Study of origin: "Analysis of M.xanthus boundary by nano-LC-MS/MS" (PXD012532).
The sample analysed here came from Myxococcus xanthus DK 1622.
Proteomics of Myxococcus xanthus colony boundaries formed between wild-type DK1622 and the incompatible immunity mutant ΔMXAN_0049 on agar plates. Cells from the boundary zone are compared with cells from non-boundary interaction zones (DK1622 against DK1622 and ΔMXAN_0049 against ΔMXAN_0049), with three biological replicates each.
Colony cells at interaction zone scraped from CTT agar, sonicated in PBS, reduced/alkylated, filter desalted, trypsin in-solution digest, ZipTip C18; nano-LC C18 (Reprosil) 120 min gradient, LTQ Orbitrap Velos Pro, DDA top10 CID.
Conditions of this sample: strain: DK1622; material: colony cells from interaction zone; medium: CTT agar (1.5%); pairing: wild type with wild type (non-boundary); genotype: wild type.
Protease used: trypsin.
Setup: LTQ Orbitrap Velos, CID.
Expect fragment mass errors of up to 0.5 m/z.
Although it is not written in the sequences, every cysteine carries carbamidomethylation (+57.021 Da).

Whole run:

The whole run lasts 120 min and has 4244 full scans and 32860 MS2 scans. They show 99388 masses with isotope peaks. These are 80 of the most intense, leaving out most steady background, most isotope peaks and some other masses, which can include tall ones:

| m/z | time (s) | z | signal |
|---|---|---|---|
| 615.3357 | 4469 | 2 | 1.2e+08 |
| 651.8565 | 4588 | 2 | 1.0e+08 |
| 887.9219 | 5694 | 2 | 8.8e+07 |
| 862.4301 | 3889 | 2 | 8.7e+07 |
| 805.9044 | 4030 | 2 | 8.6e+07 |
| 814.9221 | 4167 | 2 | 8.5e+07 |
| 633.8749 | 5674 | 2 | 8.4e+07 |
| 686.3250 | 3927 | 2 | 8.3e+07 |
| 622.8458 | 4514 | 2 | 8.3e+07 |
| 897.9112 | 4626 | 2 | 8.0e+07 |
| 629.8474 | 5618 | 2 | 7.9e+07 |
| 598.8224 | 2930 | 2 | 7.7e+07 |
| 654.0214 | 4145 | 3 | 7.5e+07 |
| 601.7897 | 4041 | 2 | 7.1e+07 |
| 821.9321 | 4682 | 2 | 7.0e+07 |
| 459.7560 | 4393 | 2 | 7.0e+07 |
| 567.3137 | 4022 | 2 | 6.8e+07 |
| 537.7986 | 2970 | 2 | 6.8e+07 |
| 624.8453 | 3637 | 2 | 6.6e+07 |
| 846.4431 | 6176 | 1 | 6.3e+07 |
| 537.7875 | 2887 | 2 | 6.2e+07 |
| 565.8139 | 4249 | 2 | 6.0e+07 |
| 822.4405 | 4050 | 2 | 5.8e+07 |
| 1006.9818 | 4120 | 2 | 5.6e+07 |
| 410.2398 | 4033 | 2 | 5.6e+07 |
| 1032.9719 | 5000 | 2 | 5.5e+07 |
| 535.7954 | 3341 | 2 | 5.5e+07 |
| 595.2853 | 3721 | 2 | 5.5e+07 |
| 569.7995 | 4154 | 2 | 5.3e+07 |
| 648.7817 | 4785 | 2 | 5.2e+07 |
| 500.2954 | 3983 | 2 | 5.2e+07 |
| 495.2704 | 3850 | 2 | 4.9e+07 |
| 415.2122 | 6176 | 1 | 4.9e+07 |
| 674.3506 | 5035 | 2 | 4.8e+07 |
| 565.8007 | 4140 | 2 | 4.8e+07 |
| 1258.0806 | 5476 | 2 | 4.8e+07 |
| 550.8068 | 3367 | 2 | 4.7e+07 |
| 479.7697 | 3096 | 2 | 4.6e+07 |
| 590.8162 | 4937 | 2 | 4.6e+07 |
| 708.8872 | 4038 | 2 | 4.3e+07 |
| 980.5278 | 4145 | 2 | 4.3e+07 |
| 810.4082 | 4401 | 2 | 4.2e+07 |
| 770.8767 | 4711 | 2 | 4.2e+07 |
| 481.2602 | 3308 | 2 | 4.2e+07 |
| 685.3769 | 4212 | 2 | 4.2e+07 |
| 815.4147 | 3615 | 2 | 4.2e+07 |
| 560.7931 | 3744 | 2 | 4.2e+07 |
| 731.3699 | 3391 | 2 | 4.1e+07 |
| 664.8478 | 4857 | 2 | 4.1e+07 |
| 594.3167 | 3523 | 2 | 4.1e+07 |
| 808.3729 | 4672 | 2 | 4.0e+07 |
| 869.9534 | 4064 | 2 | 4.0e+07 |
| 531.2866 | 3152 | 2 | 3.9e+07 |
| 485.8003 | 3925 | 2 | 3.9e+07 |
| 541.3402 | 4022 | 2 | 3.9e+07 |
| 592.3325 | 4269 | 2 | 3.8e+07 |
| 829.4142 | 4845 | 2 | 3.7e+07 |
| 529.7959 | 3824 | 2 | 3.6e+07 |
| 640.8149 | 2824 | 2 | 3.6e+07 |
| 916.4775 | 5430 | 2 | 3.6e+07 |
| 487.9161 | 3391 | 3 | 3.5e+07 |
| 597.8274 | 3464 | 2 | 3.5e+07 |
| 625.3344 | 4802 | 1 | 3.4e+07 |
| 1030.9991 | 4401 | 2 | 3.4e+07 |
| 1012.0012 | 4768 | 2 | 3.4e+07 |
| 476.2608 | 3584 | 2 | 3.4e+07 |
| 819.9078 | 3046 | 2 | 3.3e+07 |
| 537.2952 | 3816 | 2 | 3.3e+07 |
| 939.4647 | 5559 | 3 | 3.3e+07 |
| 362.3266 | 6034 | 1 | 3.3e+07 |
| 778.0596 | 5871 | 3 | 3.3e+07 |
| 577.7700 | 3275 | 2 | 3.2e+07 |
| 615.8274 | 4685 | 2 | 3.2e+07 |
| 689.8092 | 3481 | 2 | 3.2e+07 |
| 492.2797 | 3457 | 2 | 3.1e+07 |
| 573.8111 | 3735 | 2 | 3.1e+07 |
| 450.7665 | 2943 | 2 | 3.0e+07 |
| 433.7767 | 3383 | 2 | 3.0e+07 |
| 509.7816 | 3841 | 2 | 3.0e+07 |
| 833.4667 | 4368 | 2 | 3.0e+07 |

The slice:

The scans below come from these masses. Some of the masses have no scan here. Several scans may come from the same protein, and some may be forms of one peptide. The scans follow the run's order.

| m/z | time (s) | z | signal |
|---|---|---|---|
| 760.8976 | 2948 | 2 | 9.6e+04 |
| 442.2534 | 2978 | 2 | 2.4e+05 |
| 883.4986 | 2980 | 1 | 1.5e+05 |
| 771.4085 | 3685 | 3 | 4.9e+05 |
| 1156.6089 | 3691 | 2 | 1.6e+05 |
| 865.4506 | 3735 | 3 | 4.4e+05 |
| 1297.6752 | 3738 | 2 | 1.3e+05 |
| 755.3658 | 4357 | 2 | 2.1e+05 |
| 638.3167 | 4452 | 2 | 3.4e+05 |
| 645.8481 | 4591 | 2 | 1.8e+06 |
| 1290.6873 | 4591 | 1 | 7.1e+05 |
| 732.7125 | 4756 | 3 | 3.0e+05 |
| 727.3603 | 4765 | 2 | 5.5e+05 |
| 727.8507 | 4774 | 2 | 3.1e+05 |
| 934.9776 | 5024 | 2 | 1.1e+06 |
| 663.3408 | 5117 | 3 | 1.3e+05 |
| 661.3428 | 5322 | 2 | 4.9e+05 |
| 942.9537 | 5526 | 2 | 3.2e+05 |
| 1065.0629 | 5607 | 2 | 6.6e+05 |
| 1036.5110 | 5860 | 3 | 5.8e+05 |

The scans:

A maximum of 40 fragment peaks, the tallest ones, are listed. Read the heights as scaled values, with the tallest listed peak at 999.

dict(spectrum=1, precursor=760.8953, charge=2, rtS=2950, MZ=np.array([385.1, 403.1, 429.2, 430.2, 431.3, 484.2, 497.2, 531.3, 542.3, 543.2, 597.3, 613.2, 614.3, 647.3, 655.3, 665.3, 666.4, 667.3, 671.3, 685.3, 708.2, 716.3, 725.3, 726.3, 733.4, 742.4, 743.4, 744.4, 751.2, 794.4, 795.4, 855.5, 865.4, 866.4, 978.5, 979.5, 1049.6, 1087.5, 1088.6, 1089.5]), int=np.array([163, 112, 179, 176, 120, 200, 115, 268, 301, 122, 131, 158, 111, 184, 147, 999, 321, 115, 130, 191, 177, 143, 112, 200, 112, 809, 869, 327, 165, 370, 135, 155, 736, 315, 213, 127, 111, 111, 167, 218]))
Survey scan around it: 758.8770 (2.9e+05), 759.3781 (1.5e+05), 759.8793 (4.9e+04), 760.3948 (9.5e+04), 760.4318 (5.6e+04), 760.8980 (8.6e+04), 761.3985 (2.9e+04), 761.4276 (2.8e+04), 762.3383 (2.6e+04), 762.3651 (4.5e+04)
Best match: IIDEAIAEPAGGAHR with an M+1 precursor
Confidence: 99%
Lower-ranked matches: none
Assignments: 497.2: y5 | 542.3: b5 | 543.2: b5 iso1 | 647.3: y13^2 or y7-H2O | 655.3: b6 | 665.3: y7 | 666.4: y7 iso1 | 726.3: b7 | 794.4: y8 | 795.4: y8 iso1 | 855.5: b8 | 865.4: y9 | 866.4: y9 iso1 | 978.5: y10 | 979.5: y10 iso1 | 1049.6: y11

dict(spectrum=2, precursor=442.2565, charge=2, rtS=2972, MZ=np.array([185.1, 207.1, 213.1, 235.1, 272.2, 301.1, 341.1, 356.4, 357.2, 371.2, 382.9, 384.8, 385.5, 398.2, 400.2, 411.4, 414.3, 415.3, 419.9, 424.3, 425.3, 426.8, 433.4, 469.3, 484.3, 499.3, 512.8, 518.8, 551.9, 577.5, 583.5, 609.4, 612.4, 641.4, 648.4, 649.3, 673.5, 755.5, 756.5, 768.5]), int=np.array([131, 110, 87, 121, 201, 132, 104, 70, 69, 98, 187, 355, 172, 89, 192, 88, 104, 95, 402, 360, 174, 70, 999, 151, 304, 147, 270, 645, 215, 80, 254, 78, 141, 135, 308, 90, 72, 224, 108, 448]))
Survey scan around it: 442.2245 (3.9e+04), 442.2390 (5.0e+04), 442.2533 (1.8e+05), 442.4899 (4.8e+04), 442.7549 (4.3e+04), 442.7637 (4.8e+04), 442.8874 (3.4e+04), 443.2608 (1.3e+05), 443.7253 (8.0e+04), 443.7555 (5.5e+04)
Best match: DGQVVIRP
Confidence: 99%
Lower-ranked matches: none
Assignments: 272.2: y2 | 301.1: b3 | 356.4: y6^2 | 384.8: y7^2 or b7^2 | 400.2: b4 | 433.4: precursor-H2O^2 | 484.3: y4 | 499.3: b5 | 583.5: y5 | 612.4: b6 | 768.5: y7

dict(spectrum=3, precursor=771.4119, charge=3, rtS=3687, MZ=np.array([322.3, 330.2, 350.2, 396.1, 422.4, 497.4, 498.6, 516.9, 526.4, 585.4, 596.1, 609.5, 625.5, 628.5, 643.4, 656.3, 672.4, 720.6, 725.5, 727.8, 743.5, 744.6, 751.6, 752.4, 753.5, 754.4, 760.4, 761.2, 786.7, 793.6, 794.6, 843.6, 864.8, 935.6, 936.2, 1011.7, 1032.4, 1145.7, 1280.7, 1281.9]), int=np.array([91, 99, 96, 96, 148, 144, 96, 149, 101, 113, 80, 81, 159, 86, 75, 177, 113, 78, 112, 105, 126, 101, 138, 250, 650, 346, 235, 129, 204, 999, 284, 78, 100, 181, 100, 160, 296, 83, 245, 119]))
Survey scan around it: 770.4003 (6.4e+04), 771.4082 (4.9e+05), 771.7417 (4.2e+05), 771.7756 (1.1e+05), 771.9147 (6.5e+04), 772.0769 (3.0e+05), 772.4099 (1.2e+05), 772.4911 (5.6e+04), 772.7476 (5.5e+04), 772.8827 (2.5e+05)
Best match: DDVLGQLNRPATPAAPAQPAGPR
Confidence: 90%
Lower-ranked matches: none
Assignments: 330.2: b3 | 497.4: y5 | 516.9: y11^2 | 625.5: y6 | 628.5: b6 | 720.6: y15-H2O^2 | 751.6: b15-H2O^2 | 760.4: b15^2 | 786.7: y16^2 | 793.6: y8 | 794.6: y8 iso1 | 864.8: y9 | 935.6: y10 | 1011.7: b9 | 1280.7: b12 | 1281.9: b12 iso1

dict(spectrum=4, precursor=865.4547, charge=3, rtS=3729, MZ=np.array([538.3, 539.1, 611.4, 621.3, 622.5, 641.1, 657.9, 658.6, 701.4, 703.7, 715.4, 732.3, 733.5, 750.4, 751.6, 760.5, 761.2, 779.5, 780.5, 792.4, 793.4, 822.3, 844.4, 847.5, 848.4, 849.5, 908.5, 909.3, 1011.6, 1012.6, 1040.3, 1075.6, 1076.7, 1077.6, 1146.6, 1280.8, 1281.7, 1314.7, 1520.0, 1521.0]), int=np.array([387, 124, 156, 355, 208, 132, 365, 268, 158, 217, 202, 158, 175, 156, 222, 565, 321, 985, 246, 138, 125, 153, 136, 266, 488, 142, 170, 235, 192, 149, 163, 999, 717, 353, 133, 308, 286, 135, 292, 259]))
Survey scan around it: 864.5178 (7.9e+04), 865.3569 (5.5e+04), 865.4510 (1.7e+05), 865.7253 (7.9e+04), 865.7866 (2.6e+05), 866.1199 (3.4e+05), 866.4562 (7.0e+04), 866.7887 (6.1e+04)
Against scan 3, this peptide measures about 282.13 Da heavier. Recurring here: scan 3's b9, b12 and b15^2. Shifted by that mass, divided by the ion's charge: that scan's y5 to 779.5 (y8 here), y8 to 1075.6 (y11 here), y9 to 1146.6 (y12 here), y11^2 to 657.9 (y14^2 here).
Best match: DDVLGQLNRPATPAAPAQPAGPRPNA
Confidence: 90%
Lower-ranked matches: none
Assignments: 538.3: y11^2 | 611.4: y6 | 641.1: b12^2 | 657.9: y14^2 | 751.6: b15-H2O^2 | 760.5: b15^2 | 779.5: y8 | 780.5: y8 iso1 | 792.4: y17^2 | 844.4: b17^2 | 908.5: b18^2 | 1011.6: b9 | 1012.6: b9 iso1 | 1075.6: y11 | 1146.6: y12 | 1280.8: b12 | 1281.7: b12 iso1 | 1314.7: y14 | 1520.0: b15 | 1521.0: b15 iso1

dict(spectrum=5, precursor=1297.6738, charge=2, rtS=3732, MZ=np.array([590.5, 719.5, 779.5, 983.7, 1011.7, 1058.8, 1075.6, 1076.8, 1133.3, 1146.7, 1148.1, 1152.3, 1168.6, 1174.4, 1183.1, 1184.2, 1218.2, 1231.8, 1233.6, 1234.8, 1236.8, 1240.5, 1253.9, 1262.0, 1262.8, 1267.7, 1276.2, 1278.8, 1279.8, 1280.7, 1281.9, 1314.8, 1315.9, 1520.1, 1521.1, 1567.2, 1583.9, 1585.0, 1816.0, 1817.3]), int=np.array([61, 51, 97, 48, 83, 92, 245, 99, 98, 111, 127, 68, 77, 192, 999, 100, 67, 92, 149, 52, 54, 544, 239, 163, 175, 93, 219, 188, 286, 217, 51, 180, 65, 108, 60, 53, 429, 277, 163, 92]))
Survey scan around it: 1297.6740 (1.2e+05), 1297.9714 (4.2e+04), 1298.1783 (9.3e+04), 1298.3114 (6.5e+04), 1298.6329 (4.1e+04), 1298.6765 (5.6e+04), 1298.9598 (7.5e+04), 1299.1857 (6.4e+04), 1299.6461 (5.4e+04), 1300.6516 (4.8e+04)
The same neutral mass as scan 4, at another charge and at about the same time. The peaks in common include scan 4's b9, b12, y8, y11, y12 and y14.
Best match: DDVLGQLNRPATPAAPAQPAGPRPNA
Confidence: 90%
Lower-ranked matches: none
Assignments: 779.5: y8 | 983.7: a9 | 1011.7: b9 | 1075.6: y11 | 1133.3: y23^2 | 1146.7: y12 | 1183.1: y24^2 | 1240.5: y25^2 | 1262.8: b12-H2O | 1280.7: b12 | 1281.9: b12 iso1 | 1314.8: y14 | 1315.9: y14 iso1 | 1583.9: y17 | 1585.0: y17 iso1 | 1816.0: b18

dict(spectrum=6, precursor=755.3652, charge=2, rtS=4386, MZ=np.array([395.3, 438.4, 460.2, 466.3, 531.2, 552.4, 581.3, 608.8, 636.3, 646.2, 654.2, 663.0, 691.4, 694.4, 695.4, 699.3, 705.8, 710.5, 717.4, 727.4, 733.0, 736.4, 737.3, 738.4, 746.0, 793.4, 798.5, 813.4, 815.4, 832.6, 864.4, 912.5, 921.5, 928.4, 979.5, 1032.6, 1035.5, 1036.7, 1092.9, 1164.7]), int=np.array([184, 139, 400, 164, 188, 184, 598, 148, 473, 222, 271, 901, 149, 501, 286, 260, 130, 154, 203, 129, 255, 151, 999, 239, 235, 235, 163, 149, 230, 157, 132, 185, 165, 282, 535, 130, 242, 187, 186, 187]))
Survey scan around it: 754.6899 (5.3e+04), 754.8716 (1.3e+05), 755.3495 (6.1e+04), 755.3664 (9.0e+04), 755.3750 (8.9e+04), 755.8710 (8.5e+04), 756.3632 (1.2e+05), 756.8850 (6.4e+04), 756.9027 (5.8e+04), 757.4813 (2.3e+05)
Best match: MASQIFDASVGPMR
Confidence: 99%
Lower-ranked matches: none
Assignments: 460.2: y4 | 531.2: b5 | 646.2: y6 | 717.4: y7 | 793.4: b7 | 815.4: y8-NH3 | 864.4: b8 | 979.5: y9

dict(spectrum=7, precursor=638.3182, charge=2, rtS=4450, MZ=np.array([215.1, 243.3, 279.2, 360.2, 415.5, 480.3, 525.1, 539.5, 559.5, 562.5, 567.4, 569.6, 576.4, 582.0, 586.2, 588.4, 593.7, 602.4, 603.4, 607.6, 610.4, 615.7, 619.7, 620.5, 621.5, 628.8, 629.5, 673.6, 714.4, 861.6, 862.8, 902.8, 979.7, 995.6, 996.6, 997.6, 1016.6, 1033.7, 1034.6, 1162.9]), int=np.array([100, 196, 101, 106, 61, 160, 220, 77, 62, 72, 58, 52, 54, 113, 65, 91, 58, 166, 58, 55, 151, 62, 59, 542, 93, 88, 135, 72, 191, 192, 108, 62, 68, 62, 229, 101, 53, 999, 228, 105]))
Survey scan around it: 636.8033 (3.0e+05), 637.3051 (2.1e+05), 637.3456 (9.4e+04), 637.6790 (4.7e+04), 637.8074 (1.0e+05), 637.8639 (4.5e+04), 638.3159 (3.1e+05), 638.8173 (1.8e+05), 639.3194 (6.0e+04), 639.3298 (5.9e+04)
Best match: IEGDFAYGYLK
Confidence: 99%
Lower-ranked matches: none
Assignments: 215.1: a2 | 243.3: b2 | 415.5: b4 | 480.3: y4 | 562.5: b5 | 582.0: y10^2 | 629.5: precursor-H2O^2 | 714.4: y6 | 861.6: y7 | 1033.7: y9 | 1034.6: y9 iso1 | 1162.9: y10

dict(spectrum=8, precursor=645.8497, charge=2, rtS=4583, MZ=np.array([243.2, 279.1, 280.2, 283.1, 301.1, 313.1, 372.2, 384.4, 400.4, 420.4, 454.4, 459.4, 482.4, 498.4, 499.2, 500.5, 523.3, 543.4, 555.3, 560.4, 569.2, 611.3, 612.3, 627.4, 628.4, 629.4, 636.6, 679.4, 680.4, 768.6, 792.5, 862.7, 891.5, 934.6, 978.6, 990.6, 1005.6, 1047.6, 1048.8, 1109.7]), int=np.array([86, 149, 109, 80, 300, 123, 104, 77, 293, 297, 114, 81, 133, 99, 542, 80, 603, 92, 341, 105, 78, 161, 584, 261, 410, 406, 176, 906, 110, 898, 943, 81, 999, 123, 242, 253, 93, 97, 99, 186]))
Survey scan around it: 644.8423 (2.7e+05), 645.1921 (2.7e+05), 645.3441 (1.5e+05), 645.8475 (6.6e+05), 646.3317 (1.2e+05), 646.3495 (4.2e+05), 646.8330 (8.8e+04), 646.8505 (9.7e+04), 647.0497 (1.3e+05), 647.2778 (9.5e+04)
Relative to scan 2, the neutral mass is about 407.19 Da heavier. Recurring here: scan 2's b3, b4, b5 and b6. Moved by the same mass: that scan's y2 to 679.4 (y5 here), y4 to 891.5 (y7 here), y5 to 990.6 (y8 here).
Best match: DGQVVIRPIMY
Confidence: 99%
Lower-ranked matches: none
Assignments: 283.1: b3-H2O | 301.1: b3 | 313.1: y2 | 372.2: a4 | 400.4: b4 | 499.2: b5 | 523.3: y4 | 555.3: b10^2 | 612.3: b6 | 679.4: y5 | 680.4: y5 iso1 | 768.6: b7 | 792.5: y6 | 891.5: y7 | 978.6: b9 | 990.6: y8 | 1109.7: b10

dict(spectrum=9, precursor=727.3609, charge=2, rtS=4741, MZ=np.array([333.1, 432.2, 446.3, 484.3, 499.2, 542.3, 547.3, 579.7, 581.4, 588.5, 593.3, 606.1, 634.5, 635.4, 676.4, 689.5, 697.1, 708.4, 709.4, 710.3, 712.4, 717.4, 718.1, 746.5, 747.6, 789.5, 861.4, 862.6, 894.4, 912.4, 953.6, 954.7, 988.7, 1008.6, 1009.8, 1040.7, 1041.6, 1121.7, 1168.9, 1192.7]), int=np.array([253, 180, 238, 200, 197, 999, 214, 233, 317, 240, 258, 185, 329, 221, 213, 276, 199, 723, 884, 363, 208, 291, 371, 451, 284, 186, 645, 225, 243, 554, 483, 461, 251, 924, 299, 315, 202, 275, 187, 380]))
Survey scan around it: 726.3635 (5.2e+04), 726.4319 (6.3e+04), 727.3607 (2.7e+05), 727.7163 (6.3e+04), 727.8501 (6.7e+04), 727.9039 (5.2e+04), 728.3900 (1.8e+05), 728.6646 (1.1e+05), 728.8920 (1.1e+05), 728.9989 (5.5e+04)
Best match: TCALFDGFPAQVK
Confidence: 99%
Lower-ranked matches: none
Assignments: 333.1: b3 | 446.3: b4 | 542.3: y5 | 593.3: b5 | 689.5: y6 | 708.4: b6 | 718.1: precursor-H2O^2 | 746.5: y7 | 747.6: y7 iso1 | 861.4: y8 | 862.6: y8 iso1 | 894.4: b8-H2O | 912.4: b8 | 1008.6: y9 | 1009.8: y9 iso1 | 1121.7: y10 | 1192.7: y11

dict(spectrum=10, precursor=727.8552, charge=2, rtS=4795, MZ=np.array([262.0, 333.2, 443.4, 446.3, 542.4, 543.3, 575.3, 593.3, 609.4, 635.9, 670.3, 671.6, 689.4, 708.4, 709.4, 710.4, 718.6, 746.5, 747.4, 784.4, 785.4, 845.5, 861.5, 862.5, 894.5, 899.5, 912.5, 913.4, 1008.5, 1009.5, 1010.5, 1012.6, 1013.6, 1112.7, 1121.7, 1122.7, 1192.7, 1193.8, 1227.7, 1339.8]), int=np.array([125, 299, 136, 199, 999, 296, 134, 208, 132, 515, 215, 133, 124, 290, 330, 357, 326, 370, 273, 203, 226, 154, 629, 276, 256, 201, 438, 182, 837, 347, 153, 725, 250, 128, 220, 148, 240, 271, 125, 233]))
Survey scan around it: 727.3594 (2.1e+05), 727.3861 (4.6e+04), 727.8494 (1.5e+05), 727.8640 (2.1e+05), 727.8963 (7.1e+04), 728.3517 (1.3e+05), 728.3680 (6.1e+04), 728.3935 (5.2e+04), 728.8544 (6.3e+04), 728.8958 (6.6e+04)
Best match: TCALFDGFPAQVK with an M+1 precursor
Confidence: 90%
Lower-ranked matches: none
Assignments: 262.0: b2 | 333.2: b3 | 446.3: b4 | 542.4: y5 | 543.3: y5 iso1 | 575.3: b5-H2O | 593.3: b5 | 689.4: y6 | 708.4: b6 | 718.6: precursor-H2O^2 | 746.5: y7 | 861.5: y8 | 862.5: y8 iso1 | 894.5: b8-H2O | 912.5: b8 | 913.4: b8 iso1 | 1008.5: y9 | 1121.7: y10 | 1122.7: y10 iso1 | 1192.7: y11

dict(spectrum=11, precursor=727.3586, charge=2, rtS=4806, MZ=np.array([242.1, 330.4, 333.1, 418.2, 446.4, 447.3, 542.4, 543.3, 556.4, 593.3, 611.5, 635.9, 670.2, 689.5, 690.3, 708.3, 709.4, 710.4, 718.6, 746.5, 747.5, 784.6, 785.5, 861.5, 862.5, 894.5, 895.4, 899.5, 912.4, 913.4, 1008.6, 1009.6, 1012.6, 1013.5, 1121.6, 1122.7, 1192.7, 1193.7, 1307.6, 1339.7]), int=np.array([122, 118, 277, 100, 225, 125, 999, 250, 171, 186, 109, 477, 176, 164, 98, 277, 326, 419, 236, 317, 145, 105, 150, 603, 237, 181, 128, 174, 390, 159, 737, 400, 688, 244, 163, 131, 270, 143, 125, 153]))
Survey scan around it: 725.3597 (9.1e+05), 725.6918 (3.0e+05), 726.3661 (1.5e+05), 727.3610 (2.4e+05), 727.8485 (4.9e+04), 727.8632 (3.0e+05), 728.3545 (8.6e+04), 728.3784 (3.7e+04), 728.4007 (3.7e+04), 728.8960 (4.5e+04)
Same precursor as scan 9. Recurring here: scan 9's b8, y5, y6, y7, y8, y9, y10 and y11.
Best match: TCALFDGFPAQVK
Confidence: 99%
Lower-ranked matches: none
Assignments: 333.1: b3 | 418.2: a4 | 446.4: b4 | 542.4: y5 | 543.3: y5 iso1 | 593.3: b5 | 689.5: y6 | 708.3: b6 | 718.6: precursor-H2O^2 | 746.5: y7 | 747.5: y7 iso1 | 861.5: y8 | 862.5: y8 iso1 | 894.5: b8-H2O | 895.4: b8-H2O iso1 | 912.4: b8 | 913.4: b8 iso1 | 1008.6: y9 | 1121.6: y10 | 1122.7: y10 iso1 | 1192.7: y11 | 1193.7: y11 iso1 | 1307.6: b12

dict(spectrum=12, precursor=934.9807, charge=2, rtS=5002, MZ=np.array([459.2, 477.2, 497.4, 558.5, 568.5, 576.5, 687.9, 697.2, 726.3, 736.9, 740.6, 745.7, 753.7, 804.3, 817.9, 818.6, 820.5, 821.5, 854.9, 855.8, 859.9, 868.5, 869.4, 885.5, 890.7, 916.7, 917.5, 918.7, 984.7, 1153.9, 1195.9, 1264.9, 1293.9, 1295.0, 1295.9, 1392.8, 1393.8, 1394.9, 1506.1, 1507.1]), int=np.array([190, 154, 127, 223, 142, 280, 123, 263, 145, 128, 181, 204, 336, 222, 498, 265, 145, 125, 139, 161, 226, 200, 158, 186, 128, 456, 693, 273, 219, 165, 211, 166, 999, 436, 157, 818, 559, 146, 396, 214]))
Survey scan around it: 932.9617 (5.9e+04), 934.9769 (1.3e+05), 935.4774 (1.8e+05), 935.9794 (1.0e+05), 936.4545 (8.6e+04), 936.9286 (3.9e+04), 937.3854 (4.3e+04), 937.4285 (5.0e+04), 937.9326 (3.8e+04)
Best match: KPGDAVTADEPLVVLETD
Confidence: 99%
Lower-ranked matches: none
Assignments: 558.5: y5-H2O | 568.5: b6 | 576.5: y5 | 697.2: b14^2 | 740.6: b8 | 753.7: b15^2 | 984.7: b10 | 1293.9: b13 | 1295.0: b13 iso1 | 1392.8: b14 | 1393.8: b14 iso1 | 1506.1: b15 | 1507.1: b15 iso1

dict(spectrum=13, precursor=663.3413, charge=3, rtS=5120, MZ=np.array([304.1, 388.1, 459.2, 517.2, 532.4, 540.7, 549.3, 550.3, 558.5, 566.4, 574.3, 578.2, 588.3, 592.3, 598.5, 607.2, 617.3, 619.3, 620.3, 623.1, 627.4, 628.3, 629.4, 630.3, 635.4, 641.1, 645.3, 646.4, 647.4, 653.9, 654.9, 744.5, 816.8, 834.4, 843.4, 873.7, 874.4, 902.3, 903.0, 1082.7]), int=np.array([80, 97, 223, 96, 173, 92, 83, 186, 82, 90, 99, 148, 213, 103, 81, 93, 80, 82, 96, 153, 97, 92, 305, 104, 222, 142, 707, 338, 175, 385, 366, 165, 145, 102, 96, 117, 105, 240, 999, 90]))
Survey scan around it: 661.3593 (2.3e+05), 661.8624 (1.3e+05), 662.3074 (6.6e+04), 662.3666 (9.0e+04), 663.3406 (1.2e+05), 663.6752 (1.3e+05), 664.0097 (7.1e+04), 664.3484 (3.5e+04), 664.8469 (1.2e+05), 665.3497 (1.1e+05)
Best match: ALGDGGLHLPLAEDPLDER
Confidence: 90%
Lower-ranked matches: none
Assignments: 304.1: y2 | 532.4: y4 | 558.5: b12^2 | 566.4: b7-H2O | 578.2: y10^2 | 623.1: b13^2 | 629.4: y5 | 630.3: y5 iso1 | 744.5: y6 | 816.8: y15^2 | 834.4: b9 | 843.4: b17^2 | 874.4: y16^2

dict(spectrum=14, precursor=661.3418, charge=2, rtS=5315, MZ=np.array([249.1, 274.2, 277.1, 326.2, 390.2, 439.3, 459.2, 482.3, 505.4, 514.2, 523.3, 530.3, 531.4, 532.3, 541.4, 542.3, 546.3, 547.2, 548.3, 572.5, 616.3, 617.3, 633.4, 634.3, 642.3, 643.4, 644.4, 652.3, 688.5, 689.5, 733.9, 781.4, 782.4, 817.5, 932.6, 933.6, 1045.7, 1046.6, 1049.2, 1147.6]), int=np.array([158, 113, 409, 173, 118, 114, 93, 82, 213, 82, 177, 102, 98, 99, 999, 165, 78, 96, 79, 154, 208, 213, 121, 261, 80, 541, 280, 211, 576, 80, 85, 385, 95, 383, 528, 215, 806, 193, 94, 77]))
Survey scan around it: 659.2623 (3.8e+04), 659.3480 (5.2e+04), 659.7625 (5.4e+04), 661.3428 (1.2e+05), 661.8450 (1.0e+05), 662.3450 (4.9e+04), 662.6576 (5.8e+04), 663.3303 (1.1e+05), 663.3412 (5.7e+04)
Best match: FELDEFPGIVR
Confidence: 99%
Lower-ranked matches: none
Assignments: 249.1: a2 | 274.2: y2 | 277.1: b2 | 390.2: b3 | 505.4: b4 | 523.3: y9^2 | 541.4: y5 | 542.3: y5 iso1 | 616.3: b5-H2O | 634.3: b5 | 652.3: precursor-H2O^2 | 688.5: y6 | 689.5: y6 iso1 | 781.4: b6 | 782.4: b6 iso1 | 817.5: y7 | 932.6: y8 | 933.6: y8 iso1 | 1045.7: y9 | 1046.6: y9 iso1 | 1147.6: b10

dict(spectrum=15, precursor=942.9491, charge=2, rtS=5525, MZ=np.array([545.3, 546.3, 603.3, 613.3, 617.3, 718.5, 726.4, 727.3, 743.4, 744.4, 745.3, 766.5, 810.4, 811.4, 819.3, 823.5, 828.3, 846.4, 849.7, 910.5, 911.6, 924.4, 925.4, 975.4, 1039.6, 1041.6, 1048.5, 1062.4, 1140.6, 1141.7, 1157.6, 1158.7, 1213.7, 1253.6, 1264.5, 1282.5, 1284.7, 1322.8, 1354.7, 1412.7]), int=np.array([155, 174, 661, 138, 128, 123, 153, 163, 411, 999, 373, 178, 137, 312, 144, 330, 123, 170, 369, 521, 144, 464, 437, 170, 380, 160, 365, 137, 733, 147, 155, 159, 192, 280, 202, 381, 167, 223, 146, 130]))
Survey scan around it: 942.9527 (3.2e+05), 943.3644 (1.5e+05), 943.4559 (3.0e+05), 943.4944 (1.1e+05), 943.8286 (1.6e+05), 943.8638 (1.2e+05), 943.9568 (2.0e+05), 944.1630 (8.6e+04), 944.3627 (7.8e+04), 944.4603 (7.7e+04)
Best match: DWGGDTLTESGYPFVLK
Confidence: 99%
Lower-ranked matches: none
Assignments: 603.3: y5 | 726.4: y13-H2O^2 | 727.3: b7-H2O | 766.5: y6 | 823.5: y7 | 828.3: b8-H2O | 846.4: b8 | 910.5: y8 | 911.6: y8 iso1 | 975.4: b9 | 1039.6: y9 | 1062.4: b10 | 1140.6: y10 | 1141.7: y10 iso1 | 1253.6: y11 | 1264.5: b12-H2O | 1282.5: b12 | 1354.7: y12

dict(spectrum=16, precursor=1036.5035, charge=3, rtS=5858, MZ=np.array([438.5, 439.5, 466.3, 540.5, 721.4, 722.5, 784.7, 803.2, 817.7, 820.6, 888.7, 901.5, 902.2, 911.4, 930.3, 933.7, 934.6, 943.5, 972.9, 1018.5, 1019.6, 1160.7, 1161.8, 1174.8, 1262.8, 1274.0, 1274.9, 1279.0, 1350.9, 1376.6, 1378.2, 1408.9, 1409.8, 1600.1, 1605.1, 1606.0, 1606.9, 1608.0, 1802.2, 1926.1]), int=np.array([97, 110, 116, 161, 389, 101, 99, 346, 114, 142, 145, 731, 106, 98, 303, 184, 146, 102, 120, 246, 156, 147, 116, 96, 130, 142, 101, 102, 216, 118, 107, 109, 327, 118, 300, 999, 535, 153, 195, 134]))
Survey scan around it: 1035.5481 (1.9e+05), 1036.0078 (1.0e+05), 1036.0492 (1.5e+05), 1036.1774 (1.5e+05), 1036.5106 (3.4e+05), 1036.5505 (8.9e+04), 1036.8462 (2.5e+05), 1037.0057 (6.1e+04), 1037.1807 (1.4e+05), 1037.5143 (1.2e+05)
Best match: unassigned

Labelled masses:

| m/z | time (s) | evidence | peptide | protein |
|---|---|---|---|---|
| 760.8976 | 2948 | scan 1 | IIDEAIAEPAGGAHR with an M+1 precursor | accA |
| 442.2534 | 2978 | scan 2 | DGQVVIRP | sucB |
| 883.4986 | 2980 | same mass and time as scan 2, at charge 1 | DGQVVIRP | sucB |
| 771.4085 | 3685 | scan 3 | DDVLGQLNRPATPAAPAQPAGPR | sucB |
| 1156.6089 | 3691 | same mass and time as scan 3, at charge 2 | DDVLGQLNRPATPAAPAQPAGPR | sucB |
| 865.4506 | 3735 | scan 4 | DDVLGQLNRPATPAAPAQPAGPRPNA | sucB |
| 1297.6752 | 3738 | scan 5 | DDVLGQLNRPATPAAPAQPAGPRPNA | sucB |
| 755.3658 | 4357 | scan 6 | MASQIFDASVGPMR | ssnA |
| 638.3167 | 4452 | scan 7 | IEGDFAYGYLK | prfB |
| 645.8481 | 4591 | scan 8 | DGQVVIRPIMY | sucB |
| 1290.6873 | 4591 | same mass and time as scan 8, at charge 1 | DGQVVIRPIMY | sucB |
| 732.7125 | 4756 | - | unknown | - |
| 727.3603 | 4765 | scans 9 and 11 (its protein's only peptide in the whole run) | TCALFDGFPAQVK | Uncharacterized protein (A0A7Y4IRF3) (rests on one peptide) |
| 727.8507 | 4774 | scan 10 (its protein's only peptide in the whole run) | TCALFDGFPAQVK with an M+1 precursor | Uncharacterized protein (A0A7Y4IRF3) (rests on one peptide) |
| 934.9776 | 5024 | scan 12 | KPGDAVTADEPLVVLETD | sucB |
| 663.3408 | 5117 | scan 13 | ALGDGGLHLPLAEDPLDER | ssnA |
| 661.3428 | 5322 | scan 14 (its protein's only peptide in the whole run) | FELDEFPGIVR | Uncharacterized protein (Q1D5Y0) (rests on one peptide) |
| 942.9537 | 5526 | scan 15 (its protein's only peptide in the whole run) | DWGGDTLTESGYPFVLK | Peptidase, S9A (Prolyl oligopeptidase) subfamily (Q1CXE5) (rests on one peptide) |
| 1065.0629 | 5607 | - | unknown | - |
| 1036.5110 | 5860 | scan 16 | unknown | - |

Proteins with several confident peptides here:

- Scans 2, 3, 4, 5, 8 and 12: 5 peptides of Dihydrolipoyllysine-residue succinyltransferase component of 2-oxoglutarate dehydrogenase complex (sucB, Q1CZK2). These scans cover residues 25-42, 141-166 and 352-362 of its 398 residues.
- Scans 6 and 13: 2 peptides of SsnA protein (ssnA, Q1CYT7). These scans cover residues 206-224 and 336-349 of its 430 residues.